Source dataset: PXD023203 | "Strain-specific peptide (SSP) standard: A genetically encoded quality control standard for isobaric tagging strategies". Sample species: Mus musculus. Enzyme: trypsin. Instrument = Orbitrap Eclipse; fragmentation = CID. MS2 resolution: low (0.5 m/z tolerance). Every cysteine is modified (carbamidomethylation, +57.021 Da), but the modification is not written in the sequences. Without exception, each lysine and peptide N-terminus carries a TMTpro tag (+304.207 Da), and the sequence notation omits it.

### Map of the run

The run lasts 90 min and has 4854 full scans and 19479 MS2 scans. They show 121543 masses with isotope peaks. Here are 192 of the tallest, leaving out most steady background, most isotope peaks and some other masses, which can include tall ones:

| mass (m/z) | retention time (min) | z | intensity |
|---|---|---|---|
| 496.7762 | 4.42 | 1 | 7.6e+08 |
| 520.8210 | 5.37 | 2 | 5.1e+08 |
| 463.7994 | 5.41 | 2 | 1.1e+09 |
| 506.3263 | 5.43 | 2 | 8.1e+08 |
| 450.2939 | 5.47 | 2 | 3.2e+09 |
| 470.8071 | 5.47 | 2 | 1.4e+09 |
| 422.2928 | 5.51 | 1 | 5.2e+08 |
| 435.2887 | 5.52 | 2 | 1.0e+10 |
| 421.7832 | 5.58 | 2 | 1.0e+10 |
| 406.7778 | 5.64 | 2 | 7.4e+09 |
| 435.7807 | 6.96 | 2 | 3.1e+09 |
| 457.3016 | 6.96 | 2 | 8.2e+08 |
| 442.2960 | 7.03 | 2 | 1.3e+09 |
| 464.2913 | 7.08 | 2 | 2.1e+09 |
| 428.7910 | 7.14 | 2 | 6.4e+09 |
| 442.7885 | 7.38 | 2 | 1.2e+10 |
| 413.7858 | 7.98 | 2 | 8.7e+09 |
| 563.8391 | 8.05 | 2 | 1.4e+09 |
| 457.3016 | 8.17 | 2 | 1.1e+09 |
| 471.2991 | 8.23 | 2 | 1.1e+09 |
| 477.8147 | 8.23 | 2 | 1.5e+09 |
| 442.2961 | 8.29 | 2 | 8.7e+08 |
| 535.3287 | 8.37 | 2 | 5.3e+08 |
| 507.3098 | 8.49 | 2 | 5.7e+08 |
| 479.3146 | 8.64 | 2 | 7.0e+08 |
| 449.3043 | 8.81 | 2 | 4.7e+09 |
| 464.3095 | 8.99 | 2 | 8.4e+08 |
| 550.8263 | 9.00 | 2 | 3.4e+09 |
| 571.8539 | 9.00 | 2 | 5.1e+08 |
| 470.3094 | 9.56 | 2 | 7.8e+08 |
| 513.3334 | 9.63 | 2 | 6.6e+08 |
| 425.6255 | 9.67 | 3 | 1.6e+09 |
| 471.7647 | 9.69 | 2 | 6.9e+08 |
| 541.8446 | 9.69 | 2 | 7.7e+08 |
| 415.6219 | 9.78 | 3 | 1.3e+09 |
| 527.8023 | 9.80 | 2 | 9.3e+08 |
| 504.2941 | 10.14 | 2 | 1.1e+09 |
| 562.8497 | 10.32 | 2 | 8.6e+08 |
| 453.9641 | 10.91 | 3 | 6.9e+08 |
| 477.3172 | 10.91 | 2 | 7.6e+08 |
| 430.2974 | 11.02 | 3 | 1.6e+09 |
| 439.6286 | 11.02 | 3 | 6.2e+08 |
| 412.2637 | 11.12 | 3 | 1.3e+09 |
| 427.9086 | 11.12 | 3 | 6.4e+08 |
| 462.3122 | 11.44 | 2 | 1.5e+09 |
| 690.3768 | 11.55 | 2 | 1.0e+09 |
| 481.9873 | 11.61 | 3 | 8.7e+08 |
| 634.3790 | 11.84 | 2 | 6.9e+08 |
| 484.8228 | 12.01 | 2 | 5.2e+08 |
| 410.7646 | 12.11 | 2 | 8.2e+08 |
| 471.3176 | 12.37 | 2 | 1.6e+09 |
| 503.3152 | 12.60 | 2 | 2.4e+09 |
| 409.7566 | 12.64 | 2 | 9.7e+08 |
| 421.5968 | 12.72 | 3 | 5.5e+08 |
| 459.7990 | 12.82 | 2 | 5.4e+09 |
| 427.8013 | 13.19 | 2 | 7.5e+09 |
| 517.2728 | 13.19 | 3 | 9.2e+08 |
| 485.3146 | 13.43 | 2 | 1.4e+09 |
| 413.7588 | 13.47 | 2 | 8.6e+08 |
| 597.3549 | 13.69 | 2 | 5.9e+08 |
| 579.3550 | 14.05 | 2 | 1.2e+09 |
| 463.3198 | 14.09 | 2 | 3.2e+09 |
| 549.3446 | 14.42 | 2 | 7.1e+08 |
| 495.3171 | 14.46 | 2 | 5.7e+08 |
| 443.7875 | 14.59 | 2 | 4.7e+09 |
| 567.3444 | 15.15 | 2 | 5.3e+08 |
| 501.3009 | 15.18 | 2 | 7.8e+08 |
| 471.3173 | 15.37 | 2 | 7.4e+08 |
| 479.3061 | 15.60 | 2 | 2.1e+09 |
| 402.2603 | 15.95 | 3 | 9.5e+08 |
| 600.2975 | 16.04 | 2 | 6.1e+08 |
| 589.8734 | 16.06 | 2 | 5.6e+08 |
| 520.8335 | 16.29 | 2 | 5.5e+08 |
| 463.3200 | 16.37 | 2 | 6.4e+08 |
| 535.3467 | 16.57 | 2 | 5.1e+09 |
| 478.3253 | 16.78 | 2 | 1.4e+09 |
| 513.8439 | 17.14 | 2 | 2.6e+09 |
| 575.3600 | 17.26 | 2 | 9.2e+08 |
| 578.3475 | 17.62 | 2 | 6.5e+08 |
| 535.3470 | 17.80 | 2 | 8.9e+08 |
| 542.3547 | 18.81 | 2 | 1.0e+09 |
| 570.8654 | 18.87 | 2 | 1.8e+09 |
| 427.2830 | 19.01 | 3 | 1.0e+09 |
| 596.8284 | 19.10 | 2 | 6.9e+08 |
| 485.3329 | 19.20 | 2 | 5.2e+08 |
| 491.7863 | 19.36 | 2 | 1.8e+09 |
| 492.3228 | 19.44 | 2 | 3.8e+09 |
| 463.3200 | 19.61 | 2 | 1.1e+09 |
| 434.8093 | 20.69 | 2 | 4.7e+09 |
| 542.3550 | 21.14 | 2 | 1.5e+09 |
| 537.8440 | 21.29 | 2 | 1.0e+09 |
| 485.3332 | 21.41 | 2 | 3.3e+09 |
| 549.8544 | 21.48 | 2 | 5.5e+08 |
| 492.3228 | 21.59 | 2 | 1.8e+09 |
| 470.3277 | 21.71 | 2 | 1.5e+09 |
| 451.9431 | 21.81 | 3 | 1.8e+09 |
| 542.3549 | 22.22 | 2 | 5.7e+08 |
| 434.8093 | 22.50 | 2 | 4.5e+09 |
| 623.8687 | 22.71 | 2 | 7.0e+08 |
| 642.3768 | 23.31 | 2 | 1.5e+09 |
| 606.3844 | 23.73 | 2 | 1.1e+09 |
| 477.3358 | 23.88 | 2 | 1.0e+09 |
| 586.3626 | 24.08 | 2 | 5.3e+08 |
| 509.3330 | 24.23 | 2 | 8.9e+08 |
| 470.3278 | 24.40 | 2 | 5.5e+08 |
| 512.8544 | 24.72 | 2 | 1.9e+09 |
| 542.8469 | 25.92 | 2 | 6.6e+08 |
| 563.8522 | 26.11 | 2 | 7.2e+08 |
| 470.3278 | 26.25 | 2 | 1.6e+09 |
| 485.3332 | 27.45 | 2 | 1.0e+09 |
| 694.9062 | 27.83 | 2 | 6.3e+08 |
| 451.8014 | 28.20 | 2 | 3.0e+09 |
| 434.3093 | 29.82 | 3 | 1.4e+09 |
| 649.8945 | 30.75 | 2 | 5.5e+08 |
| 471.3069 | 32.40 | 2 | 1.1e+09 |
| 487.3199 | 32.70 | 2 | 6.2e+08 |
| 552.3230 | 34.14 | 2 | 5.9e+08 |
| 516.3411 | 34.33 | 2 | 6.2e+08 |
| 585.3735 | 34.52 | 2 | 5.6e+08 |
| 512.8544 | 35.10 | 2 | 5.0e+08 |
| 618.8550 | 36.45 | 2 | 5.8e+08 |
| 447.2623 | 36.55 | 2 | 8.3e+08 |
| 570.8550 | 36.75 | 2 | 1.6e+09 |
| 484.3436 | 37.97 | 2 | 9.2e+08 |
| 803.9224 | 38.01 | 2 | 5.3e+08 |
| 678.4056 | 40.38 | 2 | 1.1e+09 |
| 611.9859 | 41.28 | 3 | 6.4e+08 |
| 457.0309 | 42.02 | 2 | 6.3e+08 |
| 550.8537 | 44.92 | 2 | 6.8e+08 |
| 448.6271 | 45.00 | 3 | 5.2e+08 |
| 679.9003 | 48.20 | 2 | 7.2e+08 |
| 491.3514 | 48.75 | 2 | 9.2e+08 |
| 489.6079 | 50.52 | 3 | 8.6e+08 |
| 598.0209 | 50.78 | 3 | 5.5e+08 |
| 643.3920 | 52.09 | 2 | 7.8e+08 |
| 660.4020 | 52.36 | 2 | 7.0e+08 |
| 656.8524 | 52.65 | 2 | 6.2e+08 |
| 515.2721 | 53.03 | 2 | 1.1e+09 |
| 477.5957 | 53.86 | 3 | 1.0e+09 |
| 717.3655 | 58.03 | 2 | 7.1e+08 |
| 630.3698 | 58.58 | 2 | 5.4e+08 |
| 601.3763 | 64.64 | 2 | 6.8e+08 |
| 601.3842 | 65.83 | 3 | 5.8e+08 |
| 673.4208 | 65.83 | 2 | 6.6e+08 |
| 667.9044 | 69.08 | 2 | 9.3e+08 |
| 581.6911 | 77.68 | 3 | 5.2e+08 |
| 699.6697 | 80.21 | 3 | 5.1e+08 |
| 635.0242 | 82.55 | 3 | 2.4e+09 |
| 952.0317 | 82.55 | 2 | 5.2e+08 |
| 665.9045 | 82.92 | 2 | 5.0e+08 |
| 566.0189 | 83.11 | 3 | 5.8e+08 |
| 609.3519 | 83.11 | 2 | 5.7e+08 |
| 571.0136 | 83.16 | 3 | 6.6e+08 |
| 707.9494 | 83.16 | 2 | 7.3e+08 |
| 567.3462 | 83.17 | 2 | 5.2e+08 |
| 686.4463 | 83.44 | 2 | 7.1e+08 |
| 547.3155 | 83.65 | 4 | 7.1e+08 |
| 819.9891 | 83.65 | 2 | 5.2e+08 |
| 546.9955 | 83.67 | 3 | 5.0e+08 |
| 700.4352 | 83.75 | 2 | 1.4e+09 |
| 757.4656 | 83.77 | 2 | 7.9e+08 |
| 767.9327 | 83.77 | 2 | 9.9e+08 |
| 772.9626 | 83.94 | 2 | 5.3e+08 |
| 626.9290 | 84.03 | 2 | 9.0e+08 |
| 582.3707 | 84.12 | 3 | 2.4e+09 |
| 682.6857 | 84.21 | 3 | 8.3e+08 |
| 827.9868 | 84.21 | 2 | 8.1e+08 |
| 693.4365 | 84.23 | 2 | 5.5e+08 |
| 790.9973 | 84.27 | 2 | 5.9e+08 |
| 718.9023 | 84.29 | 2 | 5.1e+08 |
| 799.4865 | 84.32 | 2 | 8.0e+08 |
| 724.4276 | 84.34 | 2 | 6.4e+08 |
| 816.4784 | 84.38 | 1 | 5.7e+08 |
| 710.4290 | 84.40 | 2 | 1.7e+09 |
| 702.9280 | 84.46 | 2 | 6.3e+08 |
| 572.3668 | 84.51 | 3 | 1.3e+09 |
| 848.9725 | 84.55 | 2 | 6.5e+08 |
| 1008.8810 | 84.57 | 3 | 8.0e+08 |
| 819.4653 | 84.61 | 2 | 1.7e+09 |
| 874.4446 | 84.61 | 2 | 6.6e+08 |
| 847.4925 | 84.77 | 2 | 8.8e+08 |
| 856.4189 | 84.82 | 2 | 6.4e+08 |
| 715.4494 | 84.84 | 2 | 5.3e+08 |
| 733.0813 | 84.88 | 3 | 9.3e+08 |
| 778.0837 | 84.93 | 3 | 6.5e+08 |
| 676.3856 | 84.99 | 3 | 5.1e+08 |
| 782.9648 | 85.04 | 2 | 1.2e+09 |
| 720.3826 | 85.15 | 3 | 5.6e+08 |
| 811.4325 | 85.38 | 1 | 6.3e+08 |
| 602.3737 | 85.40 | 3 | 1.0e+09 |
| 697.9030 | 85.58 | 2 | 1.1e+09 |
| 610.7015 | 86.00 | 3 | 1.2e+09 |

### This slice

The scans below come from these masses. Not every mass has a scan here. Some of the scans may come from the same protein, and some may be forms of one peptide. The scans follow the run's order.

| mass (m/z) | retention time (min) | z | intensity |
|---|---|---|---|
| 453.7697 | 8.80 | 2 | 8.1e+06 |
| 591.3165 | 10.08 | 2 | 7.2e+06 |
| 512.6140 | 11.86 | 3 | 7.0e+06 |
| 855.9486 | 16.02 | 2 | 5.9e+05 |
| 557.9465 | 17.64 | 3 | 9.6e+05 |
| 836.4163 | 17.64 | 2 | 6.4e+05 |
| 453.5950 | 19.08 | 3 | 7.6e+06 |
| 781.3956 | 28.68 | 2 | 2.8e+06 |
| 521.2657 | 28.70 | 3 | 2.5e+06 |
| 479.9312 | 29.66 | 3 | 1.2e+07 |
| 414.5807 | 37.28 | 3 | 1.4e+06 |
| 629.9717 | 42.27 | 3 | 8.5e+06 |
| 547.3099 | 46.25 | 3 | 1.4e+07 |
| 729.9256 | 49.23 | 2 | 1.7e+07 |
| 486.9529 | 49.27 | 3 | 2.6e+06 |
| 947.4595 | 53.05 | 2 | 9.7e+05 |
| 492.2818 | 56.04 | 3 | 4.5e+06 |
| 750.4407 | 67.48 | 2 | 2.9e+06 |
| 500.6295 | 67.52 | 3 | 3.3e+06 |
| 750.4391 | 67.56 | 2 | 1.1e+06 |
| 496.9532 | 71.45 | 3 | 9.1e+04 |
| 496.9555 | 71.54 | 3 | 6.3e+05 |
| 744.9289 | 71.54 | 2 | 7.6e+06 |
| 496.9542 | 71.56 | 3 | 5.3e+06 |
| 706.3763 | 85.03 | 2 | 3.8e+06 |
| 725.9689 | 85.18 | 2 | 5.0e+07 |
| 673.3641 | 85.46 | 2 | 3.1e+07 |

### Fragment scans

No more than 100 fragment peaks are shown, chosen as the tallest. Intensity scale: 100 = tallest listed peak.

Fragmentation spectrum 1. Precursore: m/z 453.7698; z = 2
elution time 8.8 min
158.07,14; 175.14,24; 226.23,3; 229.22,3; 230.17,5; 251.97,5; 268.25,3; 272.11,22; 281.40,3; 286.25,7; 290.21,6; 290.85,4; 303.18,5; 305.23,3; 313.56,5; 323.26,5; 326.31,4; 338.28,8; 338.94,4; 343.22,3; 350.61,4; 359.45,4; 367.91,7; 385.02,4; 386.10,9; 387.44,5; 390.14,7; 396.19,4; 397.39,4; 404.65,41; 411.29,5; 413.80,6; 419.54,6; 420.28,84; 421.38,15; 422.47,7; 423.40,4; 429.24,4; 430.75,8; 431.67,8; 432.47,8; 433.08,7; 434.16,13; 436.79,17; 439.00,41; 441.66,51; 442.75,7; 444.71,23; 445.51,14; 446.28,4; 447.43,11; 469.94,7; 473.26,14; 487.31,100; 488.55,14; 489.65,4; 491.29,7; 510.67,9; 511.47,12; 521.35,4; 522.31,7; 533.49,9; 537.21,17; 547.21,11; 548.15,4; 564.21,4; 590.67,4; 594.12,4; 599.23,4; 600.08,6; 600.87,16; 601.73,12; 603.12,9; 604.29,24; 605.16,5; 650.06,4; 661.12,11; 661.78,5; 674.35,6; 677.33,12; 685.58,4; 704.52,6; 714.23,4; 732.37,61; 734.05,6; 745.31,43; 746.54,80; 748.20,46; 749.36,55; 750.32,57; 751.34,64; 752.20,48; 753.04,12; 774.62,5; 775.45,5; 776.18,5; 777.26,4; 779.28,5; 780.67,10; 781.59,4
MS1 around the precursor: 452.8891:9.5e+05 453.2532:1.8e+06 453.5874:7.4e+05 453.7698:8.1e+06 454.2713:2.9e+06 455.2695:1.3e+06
Possible peptides: not identified

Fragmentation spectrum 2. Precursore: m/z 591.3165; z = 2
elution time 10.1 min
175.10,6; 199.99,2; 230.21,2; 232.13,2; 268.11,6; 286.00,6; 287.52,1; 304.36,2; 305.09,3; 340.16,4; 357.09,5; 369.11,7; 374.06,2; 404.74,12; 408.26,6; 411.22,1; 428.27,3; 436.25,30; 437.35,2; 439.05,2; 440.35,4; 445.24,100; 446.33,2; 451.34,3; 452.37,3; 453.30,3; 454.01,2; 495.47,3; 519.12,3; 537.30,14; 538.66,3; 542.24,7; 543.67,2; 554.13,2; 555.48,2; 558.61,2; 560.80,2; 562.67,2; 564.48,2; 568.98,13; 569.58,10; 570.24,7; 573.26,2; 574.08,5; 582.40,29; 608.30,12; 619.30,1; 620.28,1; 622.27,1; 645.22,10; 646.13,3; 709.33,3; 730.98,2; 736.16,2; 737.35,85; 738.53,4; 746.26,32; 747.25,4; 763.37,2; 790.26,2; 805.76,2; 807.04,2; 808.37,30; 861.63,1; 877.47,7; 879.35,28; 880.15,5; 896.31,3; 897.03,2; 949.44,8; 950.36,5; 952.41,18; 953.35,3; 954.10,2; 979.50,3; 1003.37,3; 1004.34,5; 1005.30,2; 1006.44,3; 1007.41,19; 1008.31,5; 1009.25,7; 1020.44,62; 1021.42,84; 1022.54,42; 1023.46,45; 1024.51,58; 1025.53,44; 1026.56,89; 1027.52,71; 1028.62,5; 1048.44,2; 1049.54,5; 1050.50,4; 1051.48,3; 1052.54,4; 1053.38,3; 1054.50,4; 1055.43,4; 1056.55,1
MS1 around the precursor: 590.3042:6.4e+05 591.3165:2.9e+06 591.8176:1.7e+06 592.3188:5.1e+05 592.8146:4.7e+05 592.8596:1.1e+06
Possible peptides:
1) MTAEAAQR	near certain, 99%
Peak assignments:
  175.10 y1
  408.26 a1
  428.27 y4-NH3
  436.25 b1
  437.35 b1 isotope
  445.24 y4
  446.33 y4 isotope
  537.30 b2
  582.40 precursor-H2O(2+)
  608.30 b3
  645.22 y6
  646.13 y6 isotope
  709.33 a4
  737.35 b4
  738.53 b4 isotope
  746.26 y7
  747.25 y7 isotope
  808.37 b5
  879.35 b6
  979.50 a7
  1007.41 b7
  1008.31 b7 isotope

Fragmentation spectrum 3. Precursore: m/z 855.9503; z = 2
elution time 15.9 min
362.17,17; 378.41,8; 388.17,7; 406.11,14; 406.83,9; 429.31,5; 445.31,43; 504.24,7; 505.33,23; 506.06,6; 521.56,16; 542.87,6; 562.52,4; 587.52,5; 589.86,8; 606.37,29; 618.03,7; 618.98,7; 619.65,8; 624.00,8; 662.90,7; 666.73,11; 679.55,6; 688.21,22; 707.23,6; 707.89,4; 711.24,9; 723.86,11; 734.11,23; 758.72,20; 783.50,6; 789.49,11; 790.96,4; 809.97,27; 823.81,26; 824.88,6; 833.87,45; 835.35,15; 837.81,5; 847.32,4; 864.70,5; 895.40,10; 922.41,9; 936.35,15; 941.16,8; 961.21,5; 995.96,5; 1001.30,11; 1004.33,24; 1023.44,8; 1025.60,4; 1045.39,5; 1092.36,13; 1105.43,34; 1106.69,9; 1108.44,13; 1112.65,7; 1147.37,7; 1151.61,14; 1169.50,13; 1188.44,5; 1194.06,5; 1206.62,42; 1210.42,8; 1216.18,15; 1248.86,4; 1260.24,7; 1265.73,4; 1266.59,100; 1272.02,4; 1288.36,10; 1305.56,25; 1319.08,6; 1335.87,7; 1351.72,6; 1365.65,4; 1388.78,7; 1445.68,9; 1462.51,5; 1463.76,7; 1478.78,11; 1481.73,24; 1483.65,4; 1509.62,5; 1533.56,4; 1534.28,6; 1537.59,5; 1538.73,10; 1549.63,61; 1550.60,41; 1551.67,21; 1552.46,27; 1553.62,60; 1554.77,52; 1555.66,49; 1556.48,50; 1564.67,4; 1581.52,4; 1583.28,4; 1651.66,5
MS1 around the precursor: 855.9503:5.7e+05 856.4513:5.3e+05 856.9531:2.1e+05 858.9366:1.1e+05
Possible peptides:
1) TVTTGASTGADVNGR	near certain, 99%
Peak assignments:
  378.41 a1
  406.11 b1
  445.31 y4
  505.33 b2
  606.37 b3
  688.21 y7
  707.23 b4
  789.49 y8
  835.35 b6
  922.41 b7
  1004.33 y11
  1023.44 b8
  1105.43 y12
  1151.61 b10
  1188.44 y13-H2O
  1206.62 y13
  1266.59 b11
  1305.56 y14
  1365.65 b12

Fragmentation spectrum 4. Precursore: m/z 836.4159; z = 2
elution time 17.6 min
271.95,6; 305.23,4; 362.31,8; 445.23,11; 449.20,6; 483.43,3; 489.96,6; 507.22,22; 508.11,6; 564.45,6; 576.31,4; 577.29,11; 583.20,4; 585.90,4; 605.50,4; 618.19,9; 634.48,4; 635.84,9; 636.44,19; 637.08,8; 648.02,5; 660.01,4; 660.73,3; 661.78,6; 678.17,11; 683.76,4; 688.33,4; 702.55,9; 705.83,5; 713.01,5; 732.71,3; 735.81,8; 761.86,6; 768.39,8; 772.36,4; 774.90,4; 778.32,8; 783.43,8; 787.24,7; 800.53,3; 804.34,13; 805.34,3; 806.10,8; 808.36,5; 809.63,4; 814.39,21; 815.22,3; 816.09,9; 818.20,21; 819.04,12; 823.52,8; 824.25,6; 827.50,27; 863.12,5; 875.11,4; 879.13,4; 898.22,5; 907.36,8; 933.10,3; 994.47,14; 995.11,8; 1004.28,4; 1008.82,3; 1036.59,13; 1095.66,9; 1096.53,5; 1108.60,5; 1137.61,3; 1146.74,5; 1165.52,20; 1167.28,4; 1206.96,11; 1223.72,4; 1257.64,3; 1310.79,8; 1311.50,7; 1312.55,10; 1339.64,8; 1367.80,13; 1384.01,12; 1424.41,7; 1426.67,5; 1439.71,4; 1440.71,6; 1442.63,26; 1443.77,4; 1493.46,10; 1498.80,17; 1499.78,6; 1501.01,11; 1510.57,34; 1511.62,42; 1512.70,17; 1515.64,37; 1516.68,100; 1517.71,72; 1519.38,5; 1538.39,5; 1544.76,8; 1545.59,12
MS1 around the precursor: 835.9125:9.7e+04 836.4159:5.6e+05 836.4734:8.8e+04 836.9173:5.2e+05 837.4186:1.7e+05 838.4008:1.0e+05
Possible peptides:
1) GSQTGTAEEFANR	near certain, 99%
Peak assignments:
  362.31 b1
  449.20 b2
  507.22 y4
  508.11 y4 isotope
  577.29 b3
  618.19 y5-H2O
  636.44 y5
  678.17 b4
  827.50 precursor-H2O(2+)
  907.36 b7
  994.47 y9
  1036.59 b8
  1095.66 y10
  1096.53 y10 isotope
  1137.61 a9
  1165.52 b9
  1310.79 y12
  1312.55 b10

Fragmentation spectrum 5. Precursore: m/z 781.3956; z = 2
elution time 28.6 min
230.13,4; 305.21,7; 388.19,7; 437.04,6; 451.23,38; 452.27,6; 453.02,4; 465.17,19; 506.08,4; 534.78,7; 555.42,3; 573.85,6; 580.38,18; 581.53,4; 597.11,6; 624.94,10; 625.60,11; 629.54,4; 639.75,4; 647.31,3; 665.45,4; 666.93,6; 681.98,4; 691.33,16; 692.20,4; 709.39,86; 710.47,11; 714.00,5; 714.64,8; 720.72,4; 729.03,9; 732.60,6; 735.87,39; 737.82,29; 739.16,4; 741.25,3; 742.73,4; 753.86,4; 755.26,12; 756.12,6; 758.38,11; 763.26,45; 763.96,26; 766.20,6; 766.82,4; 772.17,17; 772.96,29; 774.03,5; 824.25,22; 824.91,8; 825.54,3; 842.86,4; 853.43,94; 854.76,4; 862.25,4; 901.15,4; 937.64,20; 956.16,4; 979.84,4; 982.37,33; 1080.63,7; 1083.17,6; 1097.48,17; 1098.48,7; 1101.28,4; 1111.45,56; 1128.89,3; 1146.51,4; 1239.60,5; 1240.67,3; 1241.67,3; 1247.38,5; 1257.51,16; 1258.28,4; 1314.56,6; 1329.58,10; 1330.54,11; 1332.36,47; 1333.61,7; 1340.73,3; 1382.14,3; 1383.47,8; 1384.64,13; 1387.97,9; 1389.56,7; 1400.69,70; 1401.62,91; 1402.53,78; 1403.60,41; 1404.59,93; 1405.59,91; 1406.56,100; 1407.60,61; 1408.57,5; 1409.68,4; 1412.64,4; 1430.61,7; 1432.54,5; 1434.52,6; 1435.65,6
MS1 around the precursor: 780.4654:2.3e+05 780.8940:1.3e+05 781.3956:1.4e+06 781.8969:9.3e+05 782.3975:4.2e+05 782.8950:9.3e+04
Possible peptides:
1) CCLDEEK	near certain, 99%
Peak assignments:
  451.23 y1
  452.27 y1 isotope
  465.17 b1
  580.38 y2
  581.53 y2 isotope
  691.33 y3-H2O
  692.20 y3-H2O isotope
  709.39 y3
  710.47 y3 isotope
  772.17 precursor-H2O(2+)
  824.25 y4
  853.43 b4
  937.64 y5
  982.37 b5
  1097.48 y6
  1098.48 y6 isotope
  1111.45 b6

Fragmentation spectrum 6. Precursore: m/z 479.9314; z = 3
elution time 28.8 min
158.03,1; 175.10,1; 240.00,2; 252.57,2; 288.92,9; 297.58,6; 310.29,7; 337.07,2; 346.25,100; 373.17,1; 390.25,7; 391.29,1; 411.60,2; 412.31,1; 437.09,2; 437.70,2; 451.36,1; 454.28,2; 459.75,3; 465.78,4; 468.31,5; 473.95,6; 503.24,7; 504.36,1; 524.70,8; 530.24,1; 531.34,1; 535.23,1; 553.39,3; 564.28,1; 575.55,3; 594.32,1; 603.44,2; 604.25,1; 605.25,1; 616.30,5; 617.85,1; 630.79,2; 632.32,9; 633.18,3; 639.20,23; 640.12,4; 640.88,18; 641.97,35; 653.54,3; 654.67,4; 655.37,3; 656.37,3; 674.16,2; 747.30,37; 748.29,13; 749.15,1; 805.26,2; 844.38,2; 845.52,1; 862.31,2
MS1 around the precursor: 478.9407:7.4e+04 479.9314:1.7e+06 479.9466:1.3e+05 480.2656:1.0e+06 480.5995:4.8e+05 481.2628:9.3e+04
Possible peptides:
1) RDDMLITGGR	near certain, 99%
Peak assignments:
  288.92 y3 or b2(2+)
  346.25 b3(2+)
  390.25 y4
  391.29 y4 isotope
  411.60 b4(2+)
  468.31 b5(2+)
  503.24 y5
  504.36 y5 isotope
  524.70 b6(2+)
  616.30 y6
  632.32 b9(2+)
  747.30 y7
  748.29 y7 isotope
  805.26 b4-NH3

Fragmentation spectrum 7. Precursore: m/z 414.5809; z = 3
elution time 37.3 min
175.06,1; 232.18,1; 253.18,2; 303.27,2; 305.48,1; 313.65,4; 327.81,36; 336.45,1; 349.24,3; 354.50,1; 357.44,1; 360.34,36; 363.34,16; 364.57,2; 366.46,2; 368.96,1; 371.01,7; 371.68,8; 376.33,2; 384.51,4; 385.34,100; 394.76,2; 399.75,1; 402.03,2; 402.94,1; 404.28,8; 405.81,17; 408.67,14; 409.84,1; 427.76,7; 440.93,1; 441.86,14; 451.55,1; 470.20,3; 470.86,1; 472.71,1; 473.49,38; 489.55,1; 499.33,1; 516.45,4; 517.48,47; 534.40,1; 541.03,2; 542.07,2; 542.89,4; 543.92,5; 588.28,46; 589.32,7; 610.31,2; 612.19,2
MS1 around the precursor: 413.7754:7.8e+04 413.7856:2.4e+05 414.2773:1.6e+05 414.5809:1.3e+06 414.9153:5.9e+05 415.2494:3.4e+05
Possible peptides:
1) VLHDLGAGR	near certain, 99%
Peak assignments:
  303.27 y3
  327.81 b3(2+)
  360.34 y4
  363.34 y7(2+)
  385.34 b4(2+)
  404.28 b1
  408.67 precursor-H2O(3+)
  441.86 b5(2+)
  473.49 y5
  517.48 b2
  588.28 y6
  589.32 y6 isotope

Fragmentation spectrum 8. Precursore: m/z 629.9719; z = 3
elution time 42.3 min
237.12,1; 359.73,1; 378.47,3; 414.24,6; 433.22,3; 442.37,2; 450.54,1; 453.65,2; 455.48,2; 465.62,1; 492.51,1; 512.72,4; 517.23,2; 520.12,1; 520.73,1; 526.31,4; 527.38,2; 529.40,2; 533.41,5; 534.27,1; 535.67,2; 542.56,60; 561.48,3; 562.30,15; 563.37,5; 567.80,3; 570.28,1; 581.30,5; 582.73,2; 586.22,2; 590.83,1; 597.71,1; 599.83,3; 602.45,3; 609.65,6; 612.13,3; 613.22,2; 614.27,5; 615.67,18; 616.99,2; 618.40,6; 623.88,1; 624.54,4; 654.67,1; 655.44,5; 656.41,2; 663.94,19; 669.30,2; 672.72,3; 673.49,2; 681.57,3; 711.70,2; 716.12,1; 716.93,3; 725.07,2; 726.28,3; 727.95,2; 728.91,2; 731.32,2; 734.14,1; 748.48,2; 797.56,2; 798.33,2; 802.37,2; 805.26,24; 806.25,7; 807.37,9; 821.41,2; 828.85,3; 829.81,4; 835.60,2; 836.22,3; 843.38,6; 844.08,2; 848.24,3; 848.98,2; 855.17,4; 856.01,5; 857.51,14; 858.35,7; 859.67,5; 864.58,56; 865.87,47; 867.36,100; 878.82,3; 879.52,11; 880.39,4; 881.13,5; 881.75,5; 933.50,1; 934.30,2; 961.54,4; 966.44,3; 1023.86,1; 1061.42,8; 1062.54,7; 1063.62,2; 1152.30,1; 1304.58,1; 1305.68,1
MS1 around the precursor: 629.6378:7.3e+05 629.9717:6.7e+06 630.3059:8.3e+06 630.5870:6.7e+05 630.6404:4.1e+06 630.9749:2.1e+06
Possible peptides:
1) QEQDTYALSSYTR plus a sodium ion in place of a proton (+21.982 Da), site not determined	toss-up, 40%
Peak assignments:
  433.22 b1
  526.31 y4
  562.30 b2
  563.37 b2 isotope
  599.83 y10(2+)
  663.94 y11(2+)
  726.28 y6
  807.37 b11(2+)
  857.51 b12(2+)
  1061.42 y9

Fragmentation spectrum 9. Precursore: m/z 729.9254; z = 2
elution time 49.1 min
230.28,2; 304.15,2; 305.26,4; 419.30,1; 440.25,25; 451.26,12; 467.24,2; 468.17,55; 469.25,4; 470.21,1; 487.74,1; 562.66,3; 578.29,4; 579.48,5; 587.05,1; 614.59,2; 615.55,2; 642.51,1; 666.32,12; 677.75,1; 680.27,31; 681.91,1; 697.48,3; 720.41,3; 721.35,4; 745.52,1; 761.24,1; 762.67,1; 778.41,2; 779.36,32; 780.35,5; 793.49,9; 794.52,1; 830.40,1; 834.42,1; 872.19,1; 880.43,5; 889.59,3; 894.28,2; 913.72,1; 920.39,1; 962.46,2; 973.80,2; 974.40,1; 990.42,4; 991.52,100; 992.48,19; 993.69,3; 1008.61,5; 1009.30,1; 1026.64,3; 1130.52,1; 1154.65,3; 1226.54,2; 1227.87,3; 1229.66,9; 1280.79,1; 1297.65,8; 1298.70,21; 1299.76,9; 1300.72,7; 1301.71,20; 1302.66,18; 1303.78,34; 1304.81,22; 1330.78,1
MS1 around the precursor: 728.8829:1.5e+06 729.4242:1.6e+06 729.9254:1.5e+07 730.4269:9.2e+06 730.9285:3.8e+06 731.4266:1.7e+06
Possible peptides:
1) YPDISQK	near certain, 99%
Peak assignments:
  440.25 a1
  451.26 y1
  468.17 b1
  469.25 b1 isotope
  579.48 y2
  666.32 y3
  680.27 b3
  779.36 y4
  780.35 y4 isotope
  793.49 b4
  794.52 b4 isotope
  880.43 b5
  990.42 b6-H2O
  991.52 y6
  992.48 y6 isotope
  1008.61 b6

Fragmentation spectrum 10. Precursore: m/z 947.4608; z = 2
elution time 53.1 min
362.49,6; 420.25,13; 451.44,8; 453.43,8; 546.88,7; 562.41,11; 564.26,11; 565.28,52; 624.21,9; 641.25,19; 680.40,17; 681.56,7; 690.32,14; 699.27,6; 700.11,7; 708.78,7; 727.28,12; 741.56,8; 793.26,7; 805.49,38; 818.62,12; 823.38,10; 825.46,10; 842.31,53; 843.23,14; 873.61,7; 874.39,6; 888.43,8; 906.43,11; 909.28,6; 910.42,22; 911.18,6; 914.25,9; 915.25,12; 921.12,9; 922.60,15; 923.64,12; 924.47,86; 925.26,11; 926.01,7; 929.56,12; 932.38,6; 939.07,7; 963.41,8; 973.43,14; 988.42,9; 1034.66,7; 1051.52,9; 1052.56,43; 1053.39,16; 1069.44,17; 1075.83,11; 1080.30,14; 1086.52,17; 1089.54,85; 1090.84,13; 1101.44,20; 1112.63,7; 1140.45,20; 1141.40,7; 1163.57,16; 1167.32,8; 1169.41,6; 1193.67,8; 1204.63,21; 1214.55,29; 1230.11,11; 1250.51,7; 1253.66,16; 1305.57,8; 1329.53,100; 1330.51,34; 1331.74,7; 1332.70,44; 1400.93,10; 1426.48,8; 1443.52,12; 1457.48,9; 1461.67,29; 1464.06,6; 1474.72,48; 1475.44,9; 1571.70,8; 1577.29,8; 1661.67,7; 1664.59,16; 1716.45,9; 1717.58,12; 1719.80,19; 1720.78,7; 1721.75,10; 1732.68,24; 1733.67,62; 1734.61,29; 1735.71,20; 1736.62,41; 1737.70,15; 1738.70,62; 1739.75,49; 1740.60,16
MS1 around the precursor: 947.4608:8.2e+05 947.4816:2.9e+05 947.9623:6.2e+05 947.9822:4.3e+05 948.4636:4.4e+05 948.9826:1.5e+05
Possible peptides:
1) QEQDTYALS(fo)SYTR	long shot, 30%
2) QEQDTYALSS(fo)YTR	long shot, 30%
3) QEQDTYALSSYT(fo)R	long shot, 25%
Too few site-determining ions to place the modification firmly.
Peak assignments (best match):
  562.41 b2
  624.21 y5-NH3
  641.25 y5
  690.32 b3
  805.49 b4
  825.46 y7
  888.43 b5-H2O
  906.43 b5
  988.42 y8
  1051.52 b6-H2O
  1052.56 b6-NH3
  1053.39 b6-NH3 isotope
  1069.44 b6
  1089.54 y9
  1112.63 a7
  1140.45 b7
  1141.40 b7 isotope
  1204.63 y10
  1253.66 b8
  1332.70 y11
  1461.67 y12
  1719.80 b12
  1720.78 b12 isotope

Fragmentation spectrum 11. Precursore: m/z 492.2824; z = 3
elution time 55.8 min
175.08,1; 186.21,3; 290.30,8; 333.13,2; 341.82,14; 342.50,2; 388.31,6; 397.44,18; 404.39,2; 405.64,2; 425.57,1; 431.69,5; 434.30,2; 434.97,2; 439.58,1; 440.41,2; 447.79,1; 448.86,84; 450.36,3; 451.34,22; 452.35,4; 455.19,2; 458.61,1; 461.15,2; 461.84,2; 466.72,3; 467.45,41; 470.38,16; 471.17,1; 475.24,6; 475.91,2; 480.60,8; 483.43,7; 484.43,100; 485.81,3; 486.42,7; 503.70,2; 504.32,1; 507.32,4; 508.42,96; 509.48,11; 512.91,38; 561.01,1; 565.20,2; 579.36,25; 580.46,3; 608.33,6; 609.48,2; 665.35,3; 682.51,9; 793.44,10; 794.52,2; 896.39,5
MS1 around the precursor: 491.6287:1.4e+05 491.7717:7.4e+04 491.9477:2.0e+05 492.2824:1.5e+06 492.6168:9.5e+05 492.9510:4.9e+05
Possible peptides:
1) FGCQVAGK	near certain, 99%
Peak assignments:
  290.30 y3(2+)
  448.86 b5(2+)
  451.34 y1
  452.35 b1
  484.43 b6(2+)
  508.42 y2
  509.48 y2 isotope
  579.36 y3
  580.46 y3 isotope
  896.39 b5

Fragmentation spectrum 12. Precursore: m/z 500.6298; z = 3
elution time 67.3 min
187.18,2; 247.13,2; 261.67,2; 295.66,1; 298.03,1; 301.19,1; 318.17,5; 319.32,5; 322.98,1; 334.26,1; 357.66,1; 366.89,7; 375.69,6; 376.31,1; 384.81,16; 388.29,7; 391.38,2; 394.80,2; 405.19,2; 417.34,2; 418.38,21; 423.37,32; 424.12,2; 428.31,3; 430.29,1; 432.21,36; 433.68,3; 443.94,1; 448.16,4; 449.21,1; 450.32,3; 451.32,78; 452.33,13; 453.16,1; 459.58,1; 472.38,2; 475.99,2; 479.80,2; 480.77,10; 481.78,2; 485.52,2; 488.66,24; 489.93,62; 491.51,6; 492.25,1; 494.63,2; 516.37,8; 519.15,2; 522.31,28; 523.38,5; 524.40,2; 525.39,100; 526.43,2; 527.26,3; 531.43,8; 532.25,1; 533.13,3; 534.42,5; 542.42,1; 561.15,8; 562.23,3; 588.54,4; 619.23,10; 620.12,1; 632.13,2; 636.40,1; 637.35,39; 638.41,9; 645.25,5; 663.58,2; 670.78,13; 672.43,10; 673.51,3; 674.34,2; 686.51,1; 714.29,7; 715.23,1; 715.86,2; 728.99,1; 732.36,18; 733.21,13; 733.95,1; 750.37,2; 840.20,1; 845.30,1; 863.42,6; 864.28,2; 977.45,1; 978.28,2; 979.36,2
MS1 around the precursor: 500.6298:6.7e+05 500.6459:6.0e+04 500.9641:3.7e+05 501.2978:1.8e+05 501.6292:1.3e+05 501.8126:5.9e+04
Possible peptides:
1) IIGGSMDAK	near certain, 99%
Peak assignments:
  261.67 y2(2+)
  319.32 y3(2+)
  366.89 b5(2+)
  375.69 y4-H2O(2+)
  384.81 y4(2+)
  418.38 b1
  423.37 b6-H2O(2+)
  428.31 y5(2+)
  432.21 b6(2+)
  451.32 y1
  452.33 y1 isotope
  480.77 b7-H2O(2+)
  489.93 b7(2+)
  516.37 b8-H2O(2+)
  522.31 y2
  523.38 y2 isotope
  525.39 b8(2+)
  531.43 b2
  532.25 b2 isotope
  637.35 y3
  638.41 y3 isotope
  732.36 b5
  863.42 b6
  864.28 b6 isotope

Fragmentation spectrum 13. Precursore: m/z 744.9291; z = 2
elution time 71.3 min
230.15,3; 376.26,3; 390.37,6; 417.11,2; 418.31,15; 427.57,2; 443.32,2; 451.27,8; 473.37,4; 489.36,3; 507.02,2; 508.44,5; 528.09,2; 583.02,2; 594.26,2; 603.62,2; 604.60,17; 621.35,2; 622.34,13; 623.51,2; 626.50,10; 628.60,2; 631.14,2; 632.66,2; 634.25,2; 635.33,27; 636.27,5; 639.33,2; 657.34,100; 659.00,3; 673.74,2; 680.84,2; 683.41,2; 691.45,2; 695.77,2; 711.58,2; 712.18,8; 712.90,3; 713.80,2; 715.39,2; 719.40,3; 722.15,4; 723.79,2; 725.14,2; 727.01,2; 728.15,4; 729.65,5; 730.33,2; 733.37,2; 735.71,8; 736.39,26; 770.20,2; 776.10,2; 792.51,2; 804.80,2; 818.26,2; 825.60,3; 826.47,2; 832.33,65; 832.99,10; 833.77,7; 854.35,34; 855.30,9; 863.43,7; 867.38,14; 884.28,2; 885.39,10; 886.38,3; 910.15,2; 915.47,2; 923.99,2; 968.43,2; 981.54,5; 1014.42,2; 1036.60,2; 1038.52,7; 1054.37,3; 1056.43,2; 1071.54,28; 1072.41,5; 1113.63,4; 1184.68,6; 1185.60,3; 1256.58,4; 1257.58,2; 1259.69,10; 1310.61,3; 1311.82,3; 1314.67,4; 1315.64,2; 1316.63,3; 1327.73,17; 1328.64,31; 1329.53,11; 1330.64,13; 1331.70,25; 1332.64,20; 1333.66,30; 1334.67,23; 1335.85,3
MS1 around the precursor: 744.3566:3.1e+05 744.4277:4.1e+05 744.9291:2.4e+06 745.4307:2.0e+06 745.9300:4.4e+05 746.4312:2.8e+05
Possible peptides:
1) IGFMNNGK	near certain, 99%
Peak assignments:
  390.37 a1
  418.31 b1
  451.27 y1
  508.44 y2
  622.34 y3 or b3
  719.40 y4-NH3
  735.71 precursor-H2O(2+)
  736.39 y4
  867.38 y5 or b5
  981.54 b6
  1014.42 y6
  1038.52 b7
  1071.54 y7
  1072.41 y7 isotope

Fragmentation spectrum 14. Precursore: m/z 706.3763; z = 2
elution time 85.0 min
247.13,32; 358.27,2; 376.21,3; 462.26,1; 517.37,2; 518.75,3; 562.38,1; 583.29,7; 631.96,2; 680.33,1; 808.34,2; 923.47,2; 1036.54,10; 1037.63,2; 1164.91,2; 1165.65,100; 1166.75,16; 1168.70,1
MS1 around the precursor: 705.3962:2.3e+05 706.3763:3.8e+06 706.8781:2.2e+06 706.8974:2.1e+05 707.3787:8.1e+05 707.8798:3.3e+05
Possible peptides:
1) IVYQDIEPM	near certain, 99%
Peak assignments:
  247.13 y2
  376.21 y3
  517.37 b2
  923.47 b5
  1036.54 b6
  1037.63 b6 isotope
  1165.65 b7
  1166.75 b7 isotope

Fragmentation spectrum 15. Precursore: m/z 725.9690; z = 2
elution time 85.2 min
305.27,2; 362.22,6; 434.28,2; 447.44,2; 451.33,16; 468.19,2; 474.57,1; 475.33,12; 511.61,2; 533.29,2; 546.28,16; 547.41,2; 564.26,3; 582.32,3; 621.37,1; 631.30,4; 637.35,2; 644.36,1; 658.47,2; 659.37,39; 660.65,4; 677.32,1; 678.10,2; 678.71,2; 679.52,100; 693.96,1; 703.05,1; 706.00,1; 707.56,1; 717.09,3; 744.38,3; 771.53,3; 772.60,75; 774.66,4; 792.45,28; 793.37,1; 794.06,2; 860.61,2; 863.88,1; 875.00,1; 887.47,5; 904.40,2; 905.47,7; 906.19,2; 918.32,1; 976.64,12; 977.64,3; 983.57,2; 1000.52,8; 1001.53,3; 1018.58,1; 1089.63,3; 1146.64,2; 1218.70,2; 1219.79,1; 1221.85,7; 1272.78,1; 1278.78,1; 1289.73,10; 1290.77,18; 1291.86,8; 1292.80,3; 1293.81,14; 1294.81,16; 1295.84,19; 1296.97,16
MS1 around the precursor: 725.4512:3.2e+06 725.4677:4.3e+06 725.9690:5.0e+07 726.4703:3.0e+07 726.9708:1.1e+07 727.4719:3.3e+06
Possible peptides:
1) GIAIIPMK	near certain, 99%
Peak assignments:
  362.22 b1
  447.44 a2
  451.33 y1
  475.33 b2
  546.28 b3
  547.41 b3 isotope
  564.26 y2-H2O
  582.32 y2
  659.37 b4
  679.52 y3
  717.09 precursor-H2O(2+)
  772.60 b5
  792.45 y4
  793.37 y4 isotope
  887.47 y5-H2O
  905.47 y5
  976.64 y6
  977.64 y6 isotope
  1000.52 b7
  1001.53 b7 isotope
  1089.63 y7

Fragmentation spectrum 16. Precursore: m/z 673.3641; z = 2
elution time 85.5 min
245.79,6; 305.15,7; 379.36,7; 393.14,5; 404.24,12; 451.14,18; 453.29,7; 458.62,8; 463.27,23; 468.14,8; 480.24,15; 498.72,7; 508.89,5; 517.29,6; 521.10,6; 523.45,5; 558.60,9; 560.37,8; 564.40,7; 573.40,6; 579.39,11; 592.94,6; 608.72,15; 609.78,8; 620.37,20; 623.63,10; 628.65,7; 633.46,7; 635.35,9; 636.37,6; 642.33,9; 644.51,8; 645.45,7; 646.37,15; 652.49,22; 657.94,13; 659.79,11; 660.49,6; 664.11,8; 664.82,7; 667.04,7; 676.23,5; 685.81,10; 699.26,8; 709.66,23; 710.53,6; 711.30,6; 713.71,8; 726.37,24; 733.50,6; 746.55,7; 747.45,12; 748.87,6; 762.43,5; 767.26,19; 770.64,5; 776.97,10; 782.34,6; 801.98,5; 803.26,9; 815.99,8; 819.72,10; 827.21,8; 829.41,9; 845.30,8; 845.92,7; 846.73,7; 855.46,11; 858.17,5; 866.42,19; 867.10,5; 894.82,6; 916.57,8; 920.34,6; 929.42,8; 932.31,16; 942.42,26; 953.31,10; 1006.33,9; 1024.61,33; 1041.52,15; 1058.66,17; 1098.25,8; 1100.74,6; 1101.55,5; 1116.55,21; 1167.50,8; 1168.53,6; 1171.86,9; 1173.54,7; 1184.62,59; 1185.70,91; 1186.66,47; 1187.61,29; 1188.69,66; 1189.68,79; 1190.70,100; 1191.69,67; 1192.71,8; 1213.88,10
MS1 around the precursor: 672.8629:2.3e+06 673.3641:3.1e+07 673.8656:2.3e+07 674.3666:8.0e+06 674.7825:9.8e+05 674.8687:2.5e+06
Possible peptides:
1) WEFVSAFR	very likely, 90%
Peak assignments:
  305.15 y2-NH3
  393.14 y3
  463.27 a1
  480.24 y4
  579.39 y5
  620.37 b2
  726.37 y6
  767.26 b3
  855.46 y7
  866.42 b4
  1024.61 b6

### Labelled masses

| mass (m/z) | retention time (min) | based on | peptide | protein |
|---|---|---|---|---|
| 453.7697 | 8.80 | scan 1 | unlabelled | - |
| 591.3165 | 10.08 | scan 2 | MTAEAAQR | Acat1 |
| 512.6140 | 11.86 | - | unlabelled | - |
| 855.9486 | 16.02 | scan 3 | TVTTGASTGADVNGR | Aox3 |
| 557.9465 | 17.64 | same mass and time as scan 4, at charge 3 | GSQTGTAEEFANR | Por |
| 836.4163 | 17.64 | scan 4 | GSQTGTAEEFANR | Por |
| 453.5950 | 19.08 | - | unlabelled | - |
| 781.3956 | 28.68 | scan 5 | CCLDEEK | Aox3 |
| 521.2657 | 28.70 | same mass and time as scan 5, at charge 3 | CCLDEEK | Aox3 |
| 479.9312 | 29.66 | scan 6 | RDDMLITGGR | Aox3 |
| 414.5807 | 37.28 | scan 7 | VLHDLGAGR | Tymp |
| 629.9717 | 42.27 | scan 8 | QEQDTYALSSYTR with a sodium ion in place of a proton (+21.982 Da); the site is not settled (only a guess) | Acat1, if the peptide is right |
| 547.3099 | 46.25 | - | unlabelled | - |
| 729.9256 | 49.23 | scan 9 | YPDISQK | Aox3 |
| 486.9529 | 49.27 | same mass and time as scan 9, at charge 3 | YPDISQK | Aox3 |
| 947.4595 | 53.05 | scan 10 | QEQDTYALS(fo)SYTR (site uncertain) | Acat1 |
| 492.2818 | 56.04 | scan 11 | FGCQVAGK | Khk |
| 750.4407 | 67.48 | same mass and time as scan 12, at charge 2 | IIGGSMDAK | Hp |
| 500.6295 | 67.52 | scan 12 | IIGGSMDAK | Hp |
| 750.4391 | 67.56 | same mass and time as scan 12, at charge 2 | IIGGSMDAK | Hp |
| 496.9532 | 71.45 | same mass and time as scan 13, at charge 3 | IGFMNNGK | Aox3 |
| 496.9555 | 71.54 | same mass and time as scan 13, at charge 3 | IGFMNNGK | Aox3 |
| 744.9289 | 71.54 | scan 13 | IGFMNNGK | Aox3 |
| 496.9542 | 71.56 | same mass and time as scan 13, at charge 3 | IGFMNNGK | Aox3 |
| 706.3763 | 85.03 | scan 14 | IVYQDIEPM | Aox3 |
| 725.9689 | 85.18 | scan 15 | GIAIIPMK | Aox3 |
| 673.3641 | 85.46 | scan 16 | WEFVSAFR | Aox3 (or a close relative) |

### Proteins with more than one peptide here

- Scans 2 and 10: 2 peptides of Acetyl-CoA acetyltransferase, mitochondrial (Acat1, Q8QZT1). These scans cover residues 206-218 and 293-300 of its 424 residues. Scan 8 may belong here too.
- Scans 3, 5, 6, 9, 13, 14, 15 and 16: 8 peptides of Aldehyde oxidase 3 (Aox3, G3X982). These scans cover residues 182-188, 422-429, 542-548, 691-699, 835-844, 853-860, 1002-1009 and 1079-1093 of its 1335 residues. 1 of the peptides could also come from a close relative.